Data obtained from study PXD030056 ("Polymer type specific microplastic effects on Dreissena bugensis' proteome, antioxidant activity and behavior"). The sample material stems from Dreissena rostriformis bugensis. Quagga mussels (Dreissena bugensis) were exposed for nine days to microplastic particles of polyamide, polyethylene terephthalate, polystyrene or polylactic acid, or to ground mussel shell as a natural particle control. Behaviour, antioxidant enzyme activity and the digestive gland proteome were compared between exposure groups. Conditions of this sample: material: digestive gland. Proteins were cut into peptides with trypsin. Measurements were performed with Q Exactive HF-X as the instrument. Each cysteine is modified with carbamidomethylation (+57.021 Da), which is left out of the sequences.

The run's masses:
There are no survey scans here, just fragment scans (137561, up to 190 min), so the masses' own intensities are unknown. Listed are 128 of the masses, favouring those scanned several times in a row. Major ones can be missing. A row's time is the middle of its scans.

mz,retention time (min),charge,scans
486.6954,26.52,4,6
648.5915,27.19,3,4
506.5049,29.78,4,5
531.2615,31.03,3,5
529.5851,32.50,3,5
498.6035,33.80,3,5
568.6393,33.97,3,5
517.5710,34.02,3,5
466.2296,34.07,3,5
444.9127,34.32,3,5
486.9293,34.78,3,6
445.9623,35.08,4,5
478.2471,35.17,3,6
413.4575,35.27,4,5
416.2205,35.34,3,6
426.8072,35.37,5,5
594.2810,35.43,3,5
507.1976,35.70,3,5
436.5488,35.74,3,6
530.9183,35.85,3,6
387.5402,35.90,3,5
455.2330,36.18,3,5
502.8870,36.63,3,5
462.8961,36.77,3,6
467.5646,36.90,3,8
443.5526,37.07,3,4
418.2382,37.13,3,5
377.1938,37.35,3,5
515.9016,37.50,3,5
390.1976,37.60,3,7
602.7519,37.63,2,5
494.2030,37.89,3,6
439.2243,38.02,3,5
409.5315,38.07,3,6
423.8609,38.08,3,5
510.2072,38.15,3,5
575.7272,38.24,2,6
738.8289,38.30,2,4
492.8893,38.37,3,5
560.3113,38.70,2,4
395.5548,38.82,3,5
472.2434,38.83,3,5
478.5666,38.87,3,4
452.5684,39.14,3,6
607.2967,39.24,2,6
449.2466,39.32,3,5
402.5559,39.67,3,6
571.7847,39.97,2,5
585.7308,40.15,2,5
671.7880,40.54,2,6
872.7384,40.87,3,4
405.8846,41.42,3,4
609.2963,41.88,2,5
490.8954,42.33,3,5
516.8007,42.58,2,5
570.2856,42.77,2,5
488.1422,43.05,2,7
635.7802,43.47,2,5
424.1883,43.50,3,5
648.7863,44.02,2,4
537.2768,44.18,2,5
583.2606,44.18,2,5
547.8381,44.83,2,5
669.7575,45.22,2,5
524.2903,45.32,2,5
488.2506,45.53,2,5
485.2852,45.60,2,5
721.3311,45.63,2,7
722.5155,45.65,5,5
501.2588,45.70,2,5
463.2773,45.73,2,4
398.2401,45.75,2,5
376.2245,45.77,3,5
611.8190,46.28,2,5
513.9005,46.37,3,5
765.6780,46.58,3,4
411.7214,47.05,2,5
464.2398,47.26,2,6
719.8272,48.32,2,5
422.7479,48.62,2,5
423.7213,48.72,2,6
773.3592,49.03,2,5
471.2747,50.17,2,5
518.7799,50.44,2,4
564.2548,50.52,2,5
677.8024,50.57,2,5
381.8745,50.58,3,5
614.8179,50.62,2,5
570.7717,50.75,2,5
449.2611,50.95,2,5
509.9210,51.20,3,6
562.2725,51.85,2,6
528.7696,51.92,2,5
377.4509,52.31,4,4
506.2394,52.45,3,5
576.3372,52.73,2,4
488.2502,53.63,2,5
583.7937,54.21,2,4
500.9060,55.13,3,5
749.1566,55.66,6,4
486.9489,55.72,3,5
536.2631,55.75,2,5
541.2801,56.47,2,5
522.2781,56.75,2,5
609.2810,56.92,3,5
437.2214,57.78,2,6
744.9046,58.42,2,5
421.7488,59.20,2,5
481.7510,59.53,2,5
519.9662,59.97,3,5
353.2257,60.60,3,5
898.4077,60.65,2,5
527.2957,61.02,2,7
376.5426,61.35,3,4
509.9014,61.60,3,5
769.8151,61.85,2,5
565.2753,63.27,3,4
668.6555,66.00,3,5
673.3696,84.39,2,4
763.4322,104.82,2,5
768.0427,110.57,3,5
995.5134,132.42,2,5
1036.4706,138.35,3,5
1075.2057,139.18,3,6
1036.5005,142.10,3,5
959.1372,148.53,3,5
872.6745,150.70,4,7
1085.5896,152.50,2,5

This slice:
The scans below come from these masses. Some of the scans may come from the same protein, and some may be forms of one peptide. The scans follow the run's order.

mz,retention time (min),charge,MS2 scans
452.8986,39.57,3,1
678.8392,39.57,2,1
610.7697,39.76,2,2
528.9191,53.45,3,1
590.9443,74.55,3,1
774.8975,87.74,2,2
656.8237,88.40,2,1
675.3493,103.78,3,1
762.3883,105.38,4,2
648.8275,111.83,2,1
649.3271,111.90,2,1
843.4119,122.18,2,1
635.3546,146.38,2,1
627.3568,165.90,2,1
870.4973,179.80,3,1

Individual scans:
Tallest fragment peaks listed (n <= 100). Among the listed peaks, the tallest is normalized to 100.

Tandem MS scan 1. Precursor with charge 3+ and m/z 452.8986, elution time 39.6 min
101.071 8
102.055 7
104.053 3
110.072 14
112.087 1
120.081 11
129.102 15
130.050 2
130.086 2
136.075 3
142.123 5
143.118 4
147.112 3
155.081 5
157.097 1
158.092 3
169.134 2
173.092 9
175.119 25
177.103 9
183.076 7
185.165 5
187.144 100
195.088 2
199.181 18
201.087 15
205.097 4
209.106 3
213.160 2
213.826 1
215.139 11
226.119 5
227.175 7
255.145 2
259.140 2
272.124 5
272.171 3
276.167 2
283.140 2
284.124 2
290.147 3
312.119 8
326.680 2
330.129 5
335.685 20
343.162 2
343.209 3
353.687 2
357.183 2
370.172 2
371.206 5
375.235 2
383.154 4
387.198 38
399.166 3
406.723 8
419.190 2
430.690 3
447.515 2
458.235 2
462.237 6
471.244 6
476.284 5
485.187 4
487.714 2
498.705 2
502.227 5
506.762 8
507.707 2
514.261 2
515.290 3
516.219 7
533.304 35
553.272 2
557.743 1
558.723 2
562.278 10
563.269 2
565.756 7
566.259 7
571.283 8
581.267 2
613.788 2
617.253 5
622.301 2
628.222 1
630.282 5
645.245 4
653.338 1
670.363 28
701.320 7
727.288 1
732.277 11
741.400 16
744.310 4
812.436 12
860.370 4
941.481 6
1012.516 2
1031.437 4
Leading candidate: ILVGNKDDDPDR (0.99)
Protein: Ras-related protein Rab-35 (DPMN_013701, A0A9D4N7V3, Dreissena polymorpha)
Peak annotations: [(175.119, "y1"), (290.147, "y2"), (387.198, "y3"), (502.227, "y4"), (617.253, "y5"), (732.277, "y6"), (860.370, "y7"), (430.690, "y7^2"), (487.714, "y8^2"), (1031.437, "y9"), (516.219, "y9^2"), (565.756, "y10^2"), (622.301, "y11^2"), (227.175, "b2"), (158.092, "y1-NH3"), (370.172, "y3-NH3"), (507.707, "y9-NH3^2"), (613.788, "y11-NH3^2"), (199.181, "a2"), (112.087, "R-NH3 immonium"), (566.259, "y10^2+i")]
Probable second peptide in the scan: TIEAEAAHGTVTR, charge 3, m/z 452.57; its peaks: b2 215.139, y2 276.167, y3 375.235, y4 476.284, y5 533.304, y6 670.363, y7 741.400, y8 812.436, y9 941.481, y10 1012.516

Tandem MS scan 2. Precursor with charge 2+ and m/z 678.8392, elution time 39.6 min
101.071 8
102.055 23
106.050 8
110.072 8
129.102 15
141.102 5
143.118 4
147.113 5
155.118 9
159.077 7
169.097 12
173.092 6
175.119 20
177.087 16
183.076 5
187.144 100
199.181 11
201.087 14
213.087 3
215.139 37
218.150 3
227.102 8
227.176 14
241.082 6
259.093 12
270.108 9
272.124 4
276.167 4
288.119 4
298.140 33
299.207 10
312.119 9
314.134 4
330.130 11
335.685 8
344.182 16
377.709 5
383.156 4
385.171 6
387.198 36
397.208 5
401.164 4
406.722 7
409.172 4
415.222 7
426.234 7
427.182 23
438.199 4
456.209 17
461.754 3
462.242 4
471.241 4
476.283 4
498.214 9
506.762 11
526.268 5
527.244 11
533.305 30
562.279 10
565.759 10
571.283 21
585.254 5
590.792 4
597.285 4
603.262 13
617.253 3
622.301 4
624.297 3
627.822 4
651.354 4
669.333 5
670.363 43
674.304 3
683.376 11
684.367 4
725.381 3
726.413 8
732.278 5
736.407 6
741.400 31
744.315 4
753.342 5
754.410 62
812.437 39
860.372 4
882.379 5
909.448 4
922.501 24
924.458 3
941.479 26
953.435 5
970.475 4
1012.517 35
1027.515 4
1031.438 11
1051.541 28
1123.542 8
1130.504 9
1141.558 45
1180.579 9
Same neutral mass as scan 1, in a different charge state and at about the same time. The peaks in common include scan 1's y1, y3, y5, y6, y7, y9, y10^2 and y11^2.
Leading candidate: ILVGNKDDDPDR (0.90)
Protein: Ras-related protein Rab-35 (DPMN_013701, A0A9D4N7V3, Dreissena polymorpha)
Peak annotations: [(175.119, "y1"), (387.198, "y3"), (617.253, "y5"), (732.278, "y6"), (860.372, "y7"), (1031.438, "y9"), (1130.504, "y10"), (565.759, "y10^2"), (622.301, "y11^2"), (227.176, "b2"), (970.475, "b9"), (199.181, "a2")]
Probable second peptide in the scan: TIEAEAAHGTVTR, charge 2, m/z 678.35; its peaks: b2 215.139, y2 276.167, b3 344.182, y4 476.283, y5 533.305, y6 670.363, y7 741.400, y8 812.437, y9 941.479, y10 1012.517, y11 1141.558

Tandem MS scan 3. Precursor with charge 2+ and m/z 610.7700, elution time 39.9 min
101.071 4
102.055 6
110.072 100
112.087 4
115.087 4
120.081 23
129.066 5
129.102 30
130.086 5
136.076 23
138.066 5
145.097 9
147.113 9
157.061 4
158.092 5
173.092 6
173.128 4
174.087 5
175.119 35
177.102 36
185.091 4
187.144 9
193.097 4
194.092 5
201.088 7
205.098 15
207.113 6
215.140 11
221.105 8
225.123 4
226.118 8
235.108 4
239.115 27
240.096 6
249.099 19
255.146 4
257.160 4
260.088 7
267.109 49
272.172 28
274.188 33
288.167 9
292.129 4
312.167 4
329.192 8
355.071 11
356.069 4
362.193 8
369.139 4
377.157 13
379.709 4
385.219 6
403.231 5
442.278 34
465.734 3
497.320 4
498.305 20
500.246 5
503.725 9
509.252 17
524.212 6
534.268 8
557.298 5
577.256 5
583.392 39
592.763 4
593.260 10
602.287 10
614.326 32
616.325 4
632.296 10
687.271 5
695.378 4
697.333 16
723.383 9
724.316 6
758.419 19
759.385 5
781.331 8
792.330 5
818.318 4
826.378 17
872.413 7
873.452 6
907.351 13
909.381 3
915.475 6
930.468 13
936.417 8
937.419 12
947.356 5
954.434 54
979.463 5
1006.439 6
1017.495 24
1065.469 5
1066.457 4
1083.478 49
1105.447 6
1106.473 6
Leading candidate: no peptide assigned

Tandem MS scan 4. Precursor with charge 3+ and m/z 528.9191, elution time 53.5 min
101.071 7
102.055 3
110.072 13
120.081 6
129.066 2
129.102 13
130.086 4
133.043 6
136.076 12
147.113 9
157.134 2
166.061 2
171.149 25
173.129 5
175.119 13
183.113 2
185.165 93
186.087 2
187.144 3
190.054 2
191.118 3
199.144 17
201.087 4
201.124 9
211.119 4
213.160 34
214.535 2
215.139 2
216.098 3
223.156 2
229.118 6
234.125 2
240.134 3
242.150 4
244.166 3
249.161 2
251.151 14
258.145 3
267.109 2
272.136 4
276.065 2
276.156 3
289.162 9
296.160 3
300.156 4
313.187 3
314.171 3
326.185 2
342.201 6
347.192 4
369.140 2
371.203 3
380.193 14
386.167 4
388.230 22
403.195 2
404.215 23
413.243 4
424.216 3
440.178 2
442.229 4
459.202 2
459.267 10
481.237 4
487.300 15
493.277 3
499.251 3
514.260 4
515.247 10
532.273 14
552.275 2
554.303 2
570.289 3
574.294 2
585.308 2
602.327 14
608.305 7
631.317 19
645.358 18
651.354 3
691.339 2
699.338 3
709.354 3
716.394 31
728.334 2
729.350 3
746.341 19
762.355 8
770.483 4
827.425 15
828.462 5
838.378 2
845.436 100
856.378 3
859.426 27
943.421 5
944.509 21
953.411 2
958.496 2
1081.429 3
Leading candidate: LHEIDTNCDVVNR (0.99)
Protein: Ras-related protein Rab-35 (DPMN_013701, A0A9D4N7V3, Dreissena polymorpha)
Peak annotations: [(175.119, "y1"), (289.162, "y2"), (388.230, "y3"), (487.300, "y4"), (602.327, "y5"), (762.355, "y6"), (251.151, "b2"), (380.193, "b3"), (493.277, "b4"), (608.305, "b5"), (709.354, "b6"), (272.136, "y2-NH3"), (371.203, "y3-NH3"), (691.339, "b6-H2O"), (403.195, "b7-H2O^2"), (1081.429, "b9-NH3"), (223.156, "a2"), (102.055, "E immonium"), (110.072, "H immonium"), (133.043, "C(cam) immonium")]

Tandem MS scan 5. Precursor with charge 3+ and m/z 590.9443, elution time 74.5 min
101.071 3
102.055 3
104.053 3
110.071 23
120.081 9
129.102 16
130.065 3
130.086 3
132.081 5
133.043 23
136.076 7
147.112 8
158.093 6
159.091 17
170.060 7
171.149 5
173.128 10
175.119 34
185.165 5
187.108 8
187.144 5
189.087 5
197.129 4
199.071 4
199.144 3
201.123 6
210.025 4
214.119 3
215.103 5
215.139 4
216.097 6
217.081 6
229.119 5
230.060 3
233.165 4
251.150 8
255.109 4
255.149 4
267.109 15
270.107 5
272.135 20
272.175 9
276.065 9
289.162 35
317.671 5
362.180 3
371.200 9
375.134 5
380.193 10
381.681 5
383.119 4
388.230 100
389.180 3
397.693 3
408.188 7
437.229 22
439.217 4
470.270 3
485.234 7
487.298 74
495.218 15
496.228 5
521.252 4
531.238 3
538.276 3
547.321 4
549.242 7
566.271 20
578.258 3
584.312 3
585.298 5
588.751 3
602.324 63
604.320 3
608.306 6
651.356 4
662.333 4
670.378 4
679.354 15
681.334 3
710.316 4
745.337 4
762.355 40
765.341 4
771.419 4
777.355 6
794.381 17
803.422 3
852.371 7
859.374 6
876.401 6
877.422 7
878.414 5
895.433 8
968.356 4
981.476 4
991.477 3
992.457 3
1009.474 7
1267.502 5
Relative to scan 4, this peptide measures about 186.08 Da heavier. Shared peaks include that scan's y1, y2, y3, y4, y5 and y6. Shifted by that mass: that scan's b2 to 437.229 (b3 here), b3 to 566.271 (b4 here), b4 to 679.354 (b5 here), b5 to 794.381 (b6 here), b6 to 895.433 (b7 here).
Leading candidate: WLHEIDTNCDVVNR (0.99)
Protein: Ras-related protein Rab-35 (DPMN_013701, A0A9D4N7V3, Dreissena polymorpha)
Peak annotations: [(175.119, "y1"), (289.162, "y2"), (388.230, "y3"), (487.298, "y4"), (602.324, "y5"), (762.355, "y6"), (381.681, "y6^2"), (876.401, "y7"), (437.229, "b3"), (566.271, "b4"), (679.354, "b5"), (794.381, "b6"), (397.693, "b6^2"), (895.433, "b7"), (1009.474, "b8"), (158.093, "y1-NH3"), (272.135, "y2-NH3"), (371.200, "y3-NH3"), (470.270, "y4-NH3"), (584.312, "y5-H2O"), (585.298, "y5-NH3"), (859.374, "y7-NH3"), (877.422, "b7-H2O"), (439.217, "b7-H2O^2"), (1267.502, "b10-NH3"), (272.175, "a2"), (538.276, "a4"), (651.356, "a5"), (981.476, "a8"), (171.149, "int. VV-CO"), (187.108, "int. DV-CO"), (189.087, "int. DT-CO"), (199.071, "int. DT-H2O"), (199.144, "int. VV"), (201.123, "int. ID-CO"), (214.119, "int. VN"), (215.103, "int. DV"), (216.097, "int. TN"), (217.081, "int. DT"), (229.119, "int. ID"), (251.150, "int. LH"), (267.109, "int. HE"), (276.065, "int. CD"), (362.180, "int. LHE-H2O"), (375.134, "int. CDV"), (380.193, "int. LHE"), (495.218, "int. HEID"), (102.055, "E immonium"), (110.071, "H immonium"), (133.043, "C(cam) immonium"), (159.091, "W immonium")]

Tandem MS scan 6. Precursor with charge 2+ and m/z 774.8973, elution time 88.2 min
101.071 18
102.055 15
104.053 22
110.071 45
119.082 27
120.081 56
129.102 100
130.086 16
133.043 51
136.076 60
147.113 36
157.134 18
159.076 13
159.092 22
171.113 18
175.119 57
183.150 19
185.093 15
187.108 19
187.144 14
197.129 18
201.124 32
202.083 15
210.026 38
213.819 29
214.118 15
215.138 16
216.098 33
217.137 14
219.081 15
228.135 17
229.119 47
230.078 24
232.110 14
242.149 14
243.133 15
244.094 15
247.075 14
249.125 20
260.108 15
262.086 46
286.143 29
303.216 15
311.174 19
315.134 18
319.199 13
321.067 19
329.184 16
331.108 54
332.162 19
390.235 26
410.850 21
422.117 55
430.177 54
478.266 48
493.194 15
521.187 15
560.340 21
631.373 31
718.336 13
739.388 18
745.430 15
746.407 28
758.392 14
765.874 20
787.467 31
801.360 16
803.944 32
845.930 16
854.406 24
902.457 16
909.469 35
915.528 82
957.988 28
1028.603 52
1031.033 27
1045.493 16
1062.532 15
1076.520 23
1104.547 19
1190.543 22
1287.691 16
Leading candidate: TCCVIGAGVAGLAATK (0.99)
Protein: Flavin-containing monooxygenase (DPMN_093529, A0A9D4L5X2, Dreissena polymorpha)
Peak annotations: [(147.113, "y1"), (319.199, "y3"), (390.235, "y4"), (560.340, "y6"), (631.373, "y7"), (787.467, "y9"), (915.528, "y11"), (1028.603, "y12"), (1287.691, "y14"), (262.086, "b2"), (422.117, "b3"), (521.187, "b4"), (129.102, "y1-H2O"), (130.086, "y1-NH3"), (228.135, "int. AGV"), (242.149, "int. IGA"), (133.043, "C(cam) immonium")]

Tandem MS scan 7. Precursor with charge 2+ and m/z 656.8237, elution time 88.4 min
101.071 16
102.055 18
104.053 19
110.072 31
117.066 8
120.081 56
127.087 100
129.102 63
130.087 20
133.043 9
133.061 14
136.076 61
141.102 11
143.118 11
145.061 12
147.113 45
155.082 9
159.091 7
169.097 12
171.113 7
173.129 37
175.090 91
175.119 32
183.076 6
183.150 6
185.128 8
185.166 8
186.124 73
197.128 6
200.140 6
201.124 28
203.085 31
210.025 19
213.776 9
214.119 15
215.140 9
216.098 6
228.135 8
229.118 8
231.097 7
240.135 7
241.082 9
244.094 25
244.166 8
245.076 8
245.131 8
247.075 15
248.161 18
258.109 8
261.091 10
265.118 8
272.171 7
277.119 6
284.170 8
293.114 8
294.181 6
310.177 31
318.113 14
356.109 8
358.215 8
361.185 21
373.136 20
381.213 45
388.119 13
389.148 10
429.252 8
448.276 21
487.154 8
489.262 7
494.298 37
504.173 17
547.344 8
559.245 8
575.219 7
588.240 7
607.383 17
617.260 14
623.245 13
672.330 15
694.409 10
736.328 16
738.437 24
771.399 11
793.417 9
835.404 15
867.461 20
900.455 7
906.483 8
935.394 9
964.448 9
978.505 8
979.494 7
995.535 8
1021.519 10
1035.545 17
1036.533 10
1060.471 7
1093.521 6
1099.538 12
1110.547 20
Leading candidate: NVEEM(ox)FVSITK (0.99)
Protein: Ras-related protein Rab-35 (DPMN_013701, A0A9D4N7V3, Dreissena polymorpha)
Peak annotations: [(147.113, "y1"), (248.161, "y2"), (448.276, "y4"), (547.344, "y5"), (694.409, "y6"), (1099.538, "y9"), (214.119, "b2"), (129.102, "y1-H2O"), (130.087, "y1-NH3"), (186.124, "a2"), (102.055, "E immonium"), (104.053, "M immonium"), (120.081, "F immonium")]

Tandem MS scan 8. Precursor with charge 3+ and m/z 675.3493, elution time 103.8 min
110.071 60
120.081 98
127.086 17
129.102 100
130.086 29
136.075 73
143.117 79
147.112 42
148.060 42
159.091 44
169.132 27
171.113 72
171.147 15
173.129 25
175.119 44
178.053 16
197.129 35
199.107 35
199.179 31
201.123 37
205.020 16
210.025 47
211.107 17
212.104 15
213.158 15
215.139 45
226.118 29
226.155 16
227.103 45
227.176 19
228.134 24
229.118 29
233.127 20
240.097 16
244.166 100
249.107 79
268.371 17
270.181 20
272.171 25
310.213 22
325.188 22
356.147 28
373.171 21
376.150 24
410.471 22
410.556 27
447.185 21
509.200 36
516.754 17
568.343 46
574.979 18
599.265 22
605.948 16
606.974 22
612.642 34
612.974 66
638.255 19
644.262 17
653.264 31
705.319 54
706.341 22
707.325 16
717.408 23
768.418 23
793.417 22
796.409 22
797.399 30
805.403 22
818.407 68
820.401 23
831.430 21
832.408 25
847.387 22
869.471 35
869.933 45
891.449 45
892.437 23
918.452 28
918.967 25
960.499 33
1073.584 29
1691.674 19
Leading candidate: no reliable match

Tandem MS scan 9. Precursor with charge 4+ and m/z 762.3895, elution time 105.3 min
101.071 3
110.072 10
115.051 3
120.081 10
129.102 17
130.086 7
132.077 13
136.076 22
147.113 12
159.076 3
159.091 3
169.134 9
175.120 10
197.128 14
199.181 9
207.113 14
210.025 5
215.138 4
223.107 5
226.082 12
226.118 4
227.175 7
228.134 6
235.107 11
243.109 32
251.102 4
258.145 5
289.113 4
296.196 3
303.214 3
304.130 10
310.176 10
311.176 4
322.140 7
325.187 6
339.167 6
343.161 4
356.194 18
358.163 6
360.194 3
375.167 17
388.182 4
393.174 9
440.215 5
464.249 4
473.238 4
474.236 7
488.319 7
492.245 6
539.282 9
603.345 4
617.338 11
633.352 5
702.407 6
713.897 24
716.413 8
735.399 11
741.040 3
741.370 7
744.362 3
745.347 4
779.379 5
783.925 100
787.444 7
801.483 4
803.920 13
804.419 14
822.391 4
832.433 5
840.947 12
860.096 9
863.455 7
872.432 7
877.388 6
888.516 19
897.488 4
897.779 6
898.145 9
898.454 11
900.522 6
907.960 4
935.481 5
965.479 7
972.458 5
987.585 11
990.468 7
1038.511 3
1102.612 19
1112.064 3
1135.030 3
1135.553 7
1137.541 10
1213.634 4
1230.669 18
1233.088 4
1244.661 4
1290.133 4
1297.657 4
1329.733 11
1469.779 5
Leading candidate: none found

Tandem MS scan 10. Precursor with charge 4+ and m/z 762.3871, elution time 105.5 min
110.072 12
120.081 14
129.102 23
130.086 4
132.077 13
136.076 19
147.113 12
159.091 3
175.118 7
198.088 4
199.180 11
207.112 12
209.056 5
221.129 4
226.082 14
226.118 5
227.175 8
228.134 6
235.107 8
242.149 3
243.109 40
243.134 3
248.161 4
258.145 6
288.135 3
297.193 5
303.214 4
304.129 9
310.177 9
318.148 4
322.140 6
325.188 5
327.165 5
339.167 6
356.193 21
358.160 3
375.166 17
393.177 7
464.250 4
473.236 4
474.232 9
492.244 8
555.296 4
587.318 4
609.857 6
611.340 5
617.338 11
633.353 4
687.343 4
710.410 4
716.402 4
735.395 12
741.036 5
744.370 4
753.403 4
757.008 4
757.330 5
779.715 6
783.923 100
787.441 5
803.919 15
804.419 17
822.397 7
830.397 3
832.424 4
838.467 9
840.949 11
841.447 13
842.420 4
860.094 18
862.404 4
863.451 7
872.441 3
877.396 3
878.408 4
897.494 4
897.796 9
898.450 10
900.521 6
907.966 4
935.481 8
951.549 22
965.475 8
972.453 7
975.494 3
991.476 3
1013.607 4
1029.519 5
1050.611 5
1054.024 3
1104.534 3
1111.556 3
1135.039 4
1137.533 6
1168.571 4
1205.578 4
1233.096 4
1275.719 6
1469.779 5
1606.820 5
Leading candidate: unknown

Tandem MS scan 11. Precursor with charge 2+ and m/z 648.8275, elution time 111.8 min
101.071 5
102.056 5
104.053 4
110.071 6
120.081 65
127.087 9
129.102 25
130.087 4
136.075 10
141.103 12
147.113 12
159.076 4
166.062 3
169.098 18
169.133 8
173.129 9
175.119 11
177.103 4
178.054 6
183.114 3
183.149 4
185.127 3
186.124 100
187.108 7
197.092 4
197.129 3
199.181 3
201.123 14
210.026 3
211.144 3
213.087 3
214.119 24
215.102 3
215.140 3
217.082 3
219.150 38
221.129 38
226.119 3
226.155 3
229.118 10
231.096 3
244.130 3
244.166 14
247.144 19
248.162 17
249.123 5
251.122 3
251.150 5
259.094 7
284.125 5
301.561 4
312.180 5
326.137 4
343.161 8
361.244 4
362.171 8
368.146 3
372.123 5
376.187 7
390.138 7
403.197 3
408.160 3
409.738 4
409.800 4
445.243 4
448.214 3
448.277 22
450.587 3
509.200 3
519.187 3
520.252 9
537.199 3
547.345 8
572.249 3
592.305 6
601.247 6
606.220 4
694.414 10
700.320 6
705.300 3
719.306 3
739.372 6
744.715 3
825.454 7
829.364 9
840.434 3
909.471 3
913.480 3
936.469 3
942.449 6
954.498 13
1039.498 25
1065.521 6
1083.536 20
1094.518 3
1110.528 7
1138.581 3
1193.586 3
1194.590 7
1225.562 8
Against scan 7, the neutral mass is about 15.99 Da lighter. Shared peaks include that scan's b2, y1, y2, y4, y5 and y6. Moved by the same mass: that scan's y9 to 1083.536.
Leading candidate: NVEEMFVSITK (0.99)
Protein: Ras-related protein Rab-35 (DPMN_013701, A0A9D4N7V3, Dreissena polymorpha)
Peak annotations: [(147.113, "y1"), (248.162, "y2"), (361.244, "y3"), (448.277, "y4"), (547.345, "y5"), (694.414, "y6"), (825.454, "y7"), (954.498, "y8"), (1083.536, "y9"), (214.119, "b2"), (343.161, "b3"), (129.102, "y1-H2O"), (130.087, "y1-NH3"), (1065.521, "y9-H2O"), (197.092, "b2-NH3"), (326.137, "b3-NH3"), (186.124, "a2"), (408.160, "int. EMF"), (537.199, "int. EEMF"), (102.056, "E immonium"), (104.053, "M immonium"), (120.081, "F immonium")]

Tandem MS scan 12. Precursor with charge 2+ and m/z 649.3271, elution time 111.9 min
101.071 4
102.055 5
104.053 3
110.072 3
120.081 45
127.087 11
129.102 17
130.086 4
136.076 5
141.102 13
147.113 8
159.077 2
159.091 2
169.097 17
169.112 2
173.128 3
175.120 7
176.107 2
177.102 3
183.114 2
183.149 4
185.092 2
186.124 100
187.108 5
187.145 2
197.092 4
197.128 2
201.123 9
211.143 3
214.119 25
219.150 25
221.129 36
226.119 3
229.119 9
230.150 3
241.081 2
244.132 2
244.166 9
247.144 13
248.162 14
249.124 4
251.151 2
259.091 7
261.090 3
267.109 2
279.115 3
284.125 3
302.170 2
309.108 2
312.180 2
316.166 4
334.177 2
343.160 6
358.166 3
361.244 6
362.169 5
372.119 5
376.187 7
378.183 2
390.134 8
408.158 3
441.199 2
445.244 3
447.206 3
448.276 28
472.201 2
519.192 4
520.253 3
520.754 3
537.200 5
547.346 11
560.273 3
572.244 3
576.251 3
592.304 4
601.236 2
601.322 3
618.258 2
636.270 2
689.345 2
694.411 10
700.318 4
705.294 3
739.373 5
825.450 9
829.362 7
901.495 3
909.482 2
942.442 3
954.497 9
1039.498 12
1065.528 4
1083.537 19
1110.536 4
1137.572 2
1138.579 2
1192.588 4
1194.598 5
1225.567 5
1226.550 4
Leading candidate: NVEEMFVSITK picked at isotope +1 (0.99)
Protein: Ras-related protein Rab-35 (DPMN_013701, A0A9D4N7V3, Dreissena polymorpha)
Peak annotations: [(147.113, "y1"), (248.162, "y2"), (361.244, "y3"), (448.276, "y4"), (547.346, "y5"), (694.411, "y6"), (825.450, "y7"), (954.497, "y8"), (1083.537, "y9"), (214.119, "b2"), (343.160, "b3"), (472.201, "b4"), (129.102, "y1-H2O"), (130.086, "y1-NH3"), (230.150, "y2-H2O"), (1065.528, "y9-H2O"), (197.092, "b2-NH3"), (186.124, "a2"), (169.097, "int. VS-H2O"), (173.128, "int. SI-CO"), (183.114, "int. SI-H2O"), (187.108, "int. VS"), (201.123, "int. SI"), (219.150, "int. FV-CO"), (229.119, "int. VE"), (241.081, "int. EE-H2O"), (247.144, "int. FV"), (259.091, "int. EE"), (261.090, "int. EM"), (279.115, "int. MF"), (302.170, "int. SIT"), (316.166, "int. FVS-H2O"), (334.177, "int. FVS"), (372.119, "int. EEM-H2O"), (378.183, "int. MFV"), (390.134, "int. EEM"), (408.158, "int. EMF"), (537.200, "int. EEMF"), (102.055, "E immonium"), (104.053, "M immonium"), (120.081, "F immonium")]

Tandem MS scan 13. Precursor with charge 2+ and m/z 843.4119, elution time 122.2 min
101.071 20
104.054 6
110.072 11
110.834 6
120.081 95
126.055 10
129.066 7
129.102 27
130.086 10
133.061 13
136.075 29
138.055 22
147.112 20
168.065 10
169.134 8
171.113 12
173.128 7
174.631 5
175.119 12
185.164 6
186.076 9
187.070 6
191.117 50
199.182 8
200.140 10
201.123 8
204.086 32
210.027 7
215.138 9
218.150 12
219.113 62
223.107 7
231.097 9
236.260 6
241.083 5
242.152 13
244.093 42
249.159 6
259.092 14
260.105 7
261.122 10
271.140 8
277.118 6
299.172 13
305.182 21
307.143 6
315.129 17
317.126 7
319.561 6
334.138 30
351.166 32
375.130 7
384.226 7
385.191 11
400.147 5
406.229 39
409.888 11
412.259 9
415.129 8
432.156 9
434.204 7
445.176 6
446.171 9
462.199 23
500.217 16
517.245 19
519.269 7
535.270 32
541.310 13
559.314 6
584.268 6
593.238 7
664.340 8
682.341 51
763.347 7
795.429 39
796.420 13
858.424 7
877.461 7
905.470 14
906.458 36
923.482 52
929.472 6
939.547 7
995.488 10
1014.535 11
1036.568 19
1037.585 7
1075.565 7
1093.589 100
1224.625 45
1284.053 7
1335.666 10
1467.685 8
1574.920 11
Leading candidate: FADQMGIQLFETSAK (0.99)
Protein: Ras-related protein Rab-35 (DPMN_013701, A0A9D4N7V3, Dreissena polymorpha)
Peak annotations: [(147.112, "y1"), (218.150, "y2"), (305.182, "y3"), (406.229, "y4"), (535.270, "y5"), (682.341, "y6"), (795.429, "y7"), (923.482, "y8"), (1036.568, "y9"), (1093.589, "y10"), (1224.625, "y11"), (219.113, "b2"), (334.138, "b3"), (462.199, "b4"), (593.238, "b5"), (763.347, "b7"), (129.102, "y1-H2O"), (130.086, "y1-NH3"), (200.140, "y2-H2O"), (201.123, "y2-NH3"), (905.470, "y8-H2O"), (906.458, "y8-NH3"), (1075.565, "y10-H2O"), (1335.666, "y12-NH3"), (445.176, "b4-NH3"), (191.117, "a2"), (434.204, "a4"), (171.113, "int. GI"), (187.070, "int. AD"), (231.097, "int. ET"), (242.152, "int. IQ"), (244.093, "int. DQ"), (260.105, "int. QM"), (277.118, "int. FE"), (299.172, "int. GIQ"), (315.129, "int. ADQ"), (317.126, "int. QMG"), (375.130, "int. DQM"), (432.156, "int. DQMG"), (446.171, "int. ADQM"), (101.071, "Q immonium"), (104.054, "M immonium"), (120.081, "F immonium")]

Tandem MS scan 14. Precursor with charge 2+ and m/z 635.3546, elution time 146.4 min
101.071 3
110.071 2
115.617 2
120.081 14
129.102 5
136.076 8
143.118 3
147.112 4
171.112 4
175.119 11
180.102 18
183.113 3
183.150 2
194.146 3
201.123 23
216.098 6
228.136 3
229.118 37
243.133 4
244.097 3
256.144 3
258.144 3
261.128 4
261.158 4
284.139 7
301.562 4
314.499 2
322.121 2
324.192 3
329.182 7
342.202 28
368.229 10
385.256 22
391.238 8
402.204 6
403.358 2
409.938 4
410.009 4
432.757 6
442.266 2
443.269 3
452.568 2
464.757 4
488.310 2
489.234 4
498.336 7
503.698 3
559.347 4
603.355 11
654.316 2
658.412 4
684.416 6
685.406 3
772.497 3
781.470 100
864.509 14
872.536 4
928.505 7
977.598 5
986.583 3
Leading candidate: DLLM(ox)PWIPIR (0.99)
Protein: NADH dehydrogenase [ubiquinone] 1 subunit C2 (DPMN_106998, A0A9D4QKF8, Dreissena polymorpha)
Peak annotations: [(175.119, "y1"), (385.256, "y3"), (498.336, "y4"), (684.416, "y5"), (781.470, "y6"), (391.238, "y6^2"), (928.505, "y7"), (464.757, "y7^2"), (229.118, "b2"), (342.202, "b3"), (489.234, "b4"), (368.229, "y3-NH3"), (864.509, "y7-CH4SO"), (432.757, "y7-CH4SO^2"), (977.598, "y8-CH4SO"), (324.192, "b3-H2O"), (201.123, "a2"), (603.355, "parent-CH4SO^2"), (256.144, "int. PW-CO"), (261.128, "int. LM(ox)"), (284.139, "int. PW")]

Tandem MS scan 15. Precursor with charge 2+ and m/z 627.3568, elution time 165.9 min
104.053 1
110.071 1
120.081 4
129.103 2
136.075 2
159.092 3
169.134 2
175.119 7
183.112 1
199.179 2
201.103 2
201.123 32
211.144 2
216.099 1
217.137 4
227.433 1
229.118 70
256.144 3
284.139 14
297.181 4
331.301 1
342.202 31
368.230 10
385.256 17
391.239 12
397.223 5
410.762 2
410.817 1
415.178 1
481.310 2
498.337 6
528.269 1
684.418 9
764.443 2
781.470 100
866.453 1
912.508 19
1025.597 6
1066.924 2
Compared with scan 14, the neutral mass is about 16.00 Da lighter. Shared peaks include scan 14's b2, b3, y1, y3, y4, y5, y6 and y6^2. Moved by the same mass: scan 14's y7 to 912.508.
Leading candidate: DLLMPWIPIR (0.99)
Protein: NADH dehydrogenase [ubiquinone] 1 subunit C2 (DPMN_106998, A0A9D4QKF8, Dreissena polymorpha)
Peak annotations: [(175.119, "y1"), (385.256, "y3"), (498.337, "y4"), (684.418, "y5"), (781.470, "y6"), (391.239, "y6^2"), (912.508, "y7"), (1025.597, "y8"), (229.118, "b2"), (342.202, "b3"), (368.230, "y3-NH3"), (481.310, "y4-NH3"), (764.443, "y6-NH3"), (201.123, "a2"), (211.144, "int. IP"), (256.144, "int. PW-CO"), (284.139, "int. PW"), (397.223, "int. PWI"), (415.178, "int. MPW"), (104.053, "M immonium"), (159.092, "W immonium")]

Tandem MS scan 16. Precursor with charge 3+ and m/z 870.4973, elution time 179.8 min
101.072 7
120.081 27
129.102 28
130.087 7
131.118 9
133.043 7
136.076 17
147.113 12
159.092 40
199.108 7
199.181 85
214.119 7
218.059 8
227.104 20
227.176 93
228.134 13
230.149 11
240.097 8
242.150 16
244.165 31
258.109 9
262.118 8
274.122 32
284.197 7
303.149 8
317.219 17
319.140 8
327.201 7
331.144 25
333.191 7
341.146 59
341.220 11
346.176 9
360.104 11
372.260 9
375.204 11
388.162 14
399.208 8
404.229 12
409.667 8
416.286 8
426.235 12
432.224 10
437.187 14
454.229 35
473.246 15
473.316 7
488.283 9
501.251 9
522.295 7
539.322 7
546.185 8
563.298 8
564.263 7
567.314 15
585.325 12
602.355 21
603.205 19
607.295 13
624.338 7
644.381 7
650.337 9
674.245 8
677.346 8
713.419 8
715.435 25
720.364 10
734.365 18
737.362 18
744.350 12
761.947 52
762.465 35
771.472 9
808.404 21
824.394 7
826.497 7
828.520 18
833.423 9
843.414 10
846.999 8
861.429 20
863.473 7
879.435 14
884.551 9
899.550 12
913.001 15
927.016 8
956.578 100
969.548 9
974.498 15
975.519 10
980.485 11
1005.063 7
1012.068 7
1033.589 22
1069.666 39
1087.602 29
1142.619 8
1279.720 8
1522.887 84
Leading candidate: LLVGGFGLCGIPENLIGALLETKPK (0.99)
Protein: Uncharacterized protein (DPMN_181711, A0A9D4DCV2, Dreissena polymorpha)
Peak annotations: [(147.113, "y1"), (244.165, "y2"), (372.260, "y3"), (602.355, "y5"), (715.435, "y6"), (828.520, "y7"), (899.550, "y8"), (956.578, "y9"), (1069.666, "y10"), (713.419, "y13^2"), (1522.887, "y14"), (761.947, "y14^2"), (846.999, "y16^2"), (927.016, "y17^2"), (1012.068, "y19^2"), (1142.619, "y22^2"), (227.176, "b2"), (644.381, "b7"), (1087.602, "b11"), (129.102, "y1-H2O"), (130.087, "y1-NH3"), (585.325, "y5-NH3"), (199.181, "a2"), (199.108, "int. PE-CO"), (214.119, "int. VGG"), (218.059, "int. CG"), (227.104, "int. PE"), (228.134, "int. NL"), (230.149, "int. TK"), (242.150, "int. IGA"), (262.118, "int. GGF"), (274.122, "int. LC"), (284.197, "int. LIG"), (319.140, "int. GGFG"), (327.201, "int. TKP"), (331.144, "int. GLC"), (341.146, "int. PEN"), (341.220, "int. NLI"), (375.204, "int. GFGL"), (388.162, "int. GLCG"), (454.229, "int. IPEN"), (567.314, "int. PENLI"), (624.338, "int. PENLIG"), (120.081, "F immonium"), (133.043, "C(cam) immonium")]

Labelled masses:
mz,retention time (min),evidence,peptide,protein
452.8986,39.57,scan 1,ILVGNKDDDPDR,Ras-related protein Rab-35 (A0A9D4N7V3)
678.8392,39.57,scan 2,ILVGNKDDDPDR,Ras-related protein Rab-35 (A0A9D4N7V3)
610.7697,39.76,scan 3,unknown,-
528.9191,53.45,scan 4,LHEIDTNCDVVNR,Ras-related protein Rab-35 (A0A9D4N7V3)
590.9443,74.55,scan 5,WLHEIDTNCDVVNR,Ras-related protein Rab-35 (A0A9D4N7V3)
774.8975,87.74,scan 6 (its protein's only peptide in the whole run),TCCVIGAGVAGLAATK,Flavin-containing monooxygenase (A0A9D4L5X2) (rests on one peptide)
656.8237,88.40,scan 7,NVEEM(ox)FVSITK,Ras-related protein Rab-35 (A0A9D4N7V3)
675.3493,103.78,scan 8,unknown,-
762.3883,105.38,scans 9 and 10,unknown,-
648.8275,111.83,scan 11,NVEEMFVSITK,Ras-related protein Rab-35 (A0A9D4N7V3)
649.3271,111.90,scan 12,NVEEMFVSITK picked at isotope +1,Ras-related protein Rab-35 (A0A9D4N7V3)
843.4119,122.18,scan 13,FADQMGIQLFETSAK,Ras-related protein Rab-35 (A0A9D4N7V3)
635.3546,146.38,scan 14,DLLM(ox)PWIPIR,NADH dehydrogenase [ubiquinone] 1 subunit C2 (A0A9D4QKF8)
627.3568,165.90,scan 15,DLLMPWIPIR,NADH dehydrogenase [ubiquinone] 1 subunit C2 (A0A9D4QKF8)
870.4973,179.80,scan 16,LLVGGFGLCGIPENLIGALLETKPK,Uncharacterized protein (A0A9D4DCV2)

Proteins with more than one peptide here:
- Scans 1, 2, 4, 5, 7, 11, 12 and 13: 5 peptides of Ras-related protein Rab-35 (DPMN_013701, A0A9D4N7V3, Dreissena polymorpha). These scans cover residues 143-168, 179-193 and 197-207 of its 246 residues.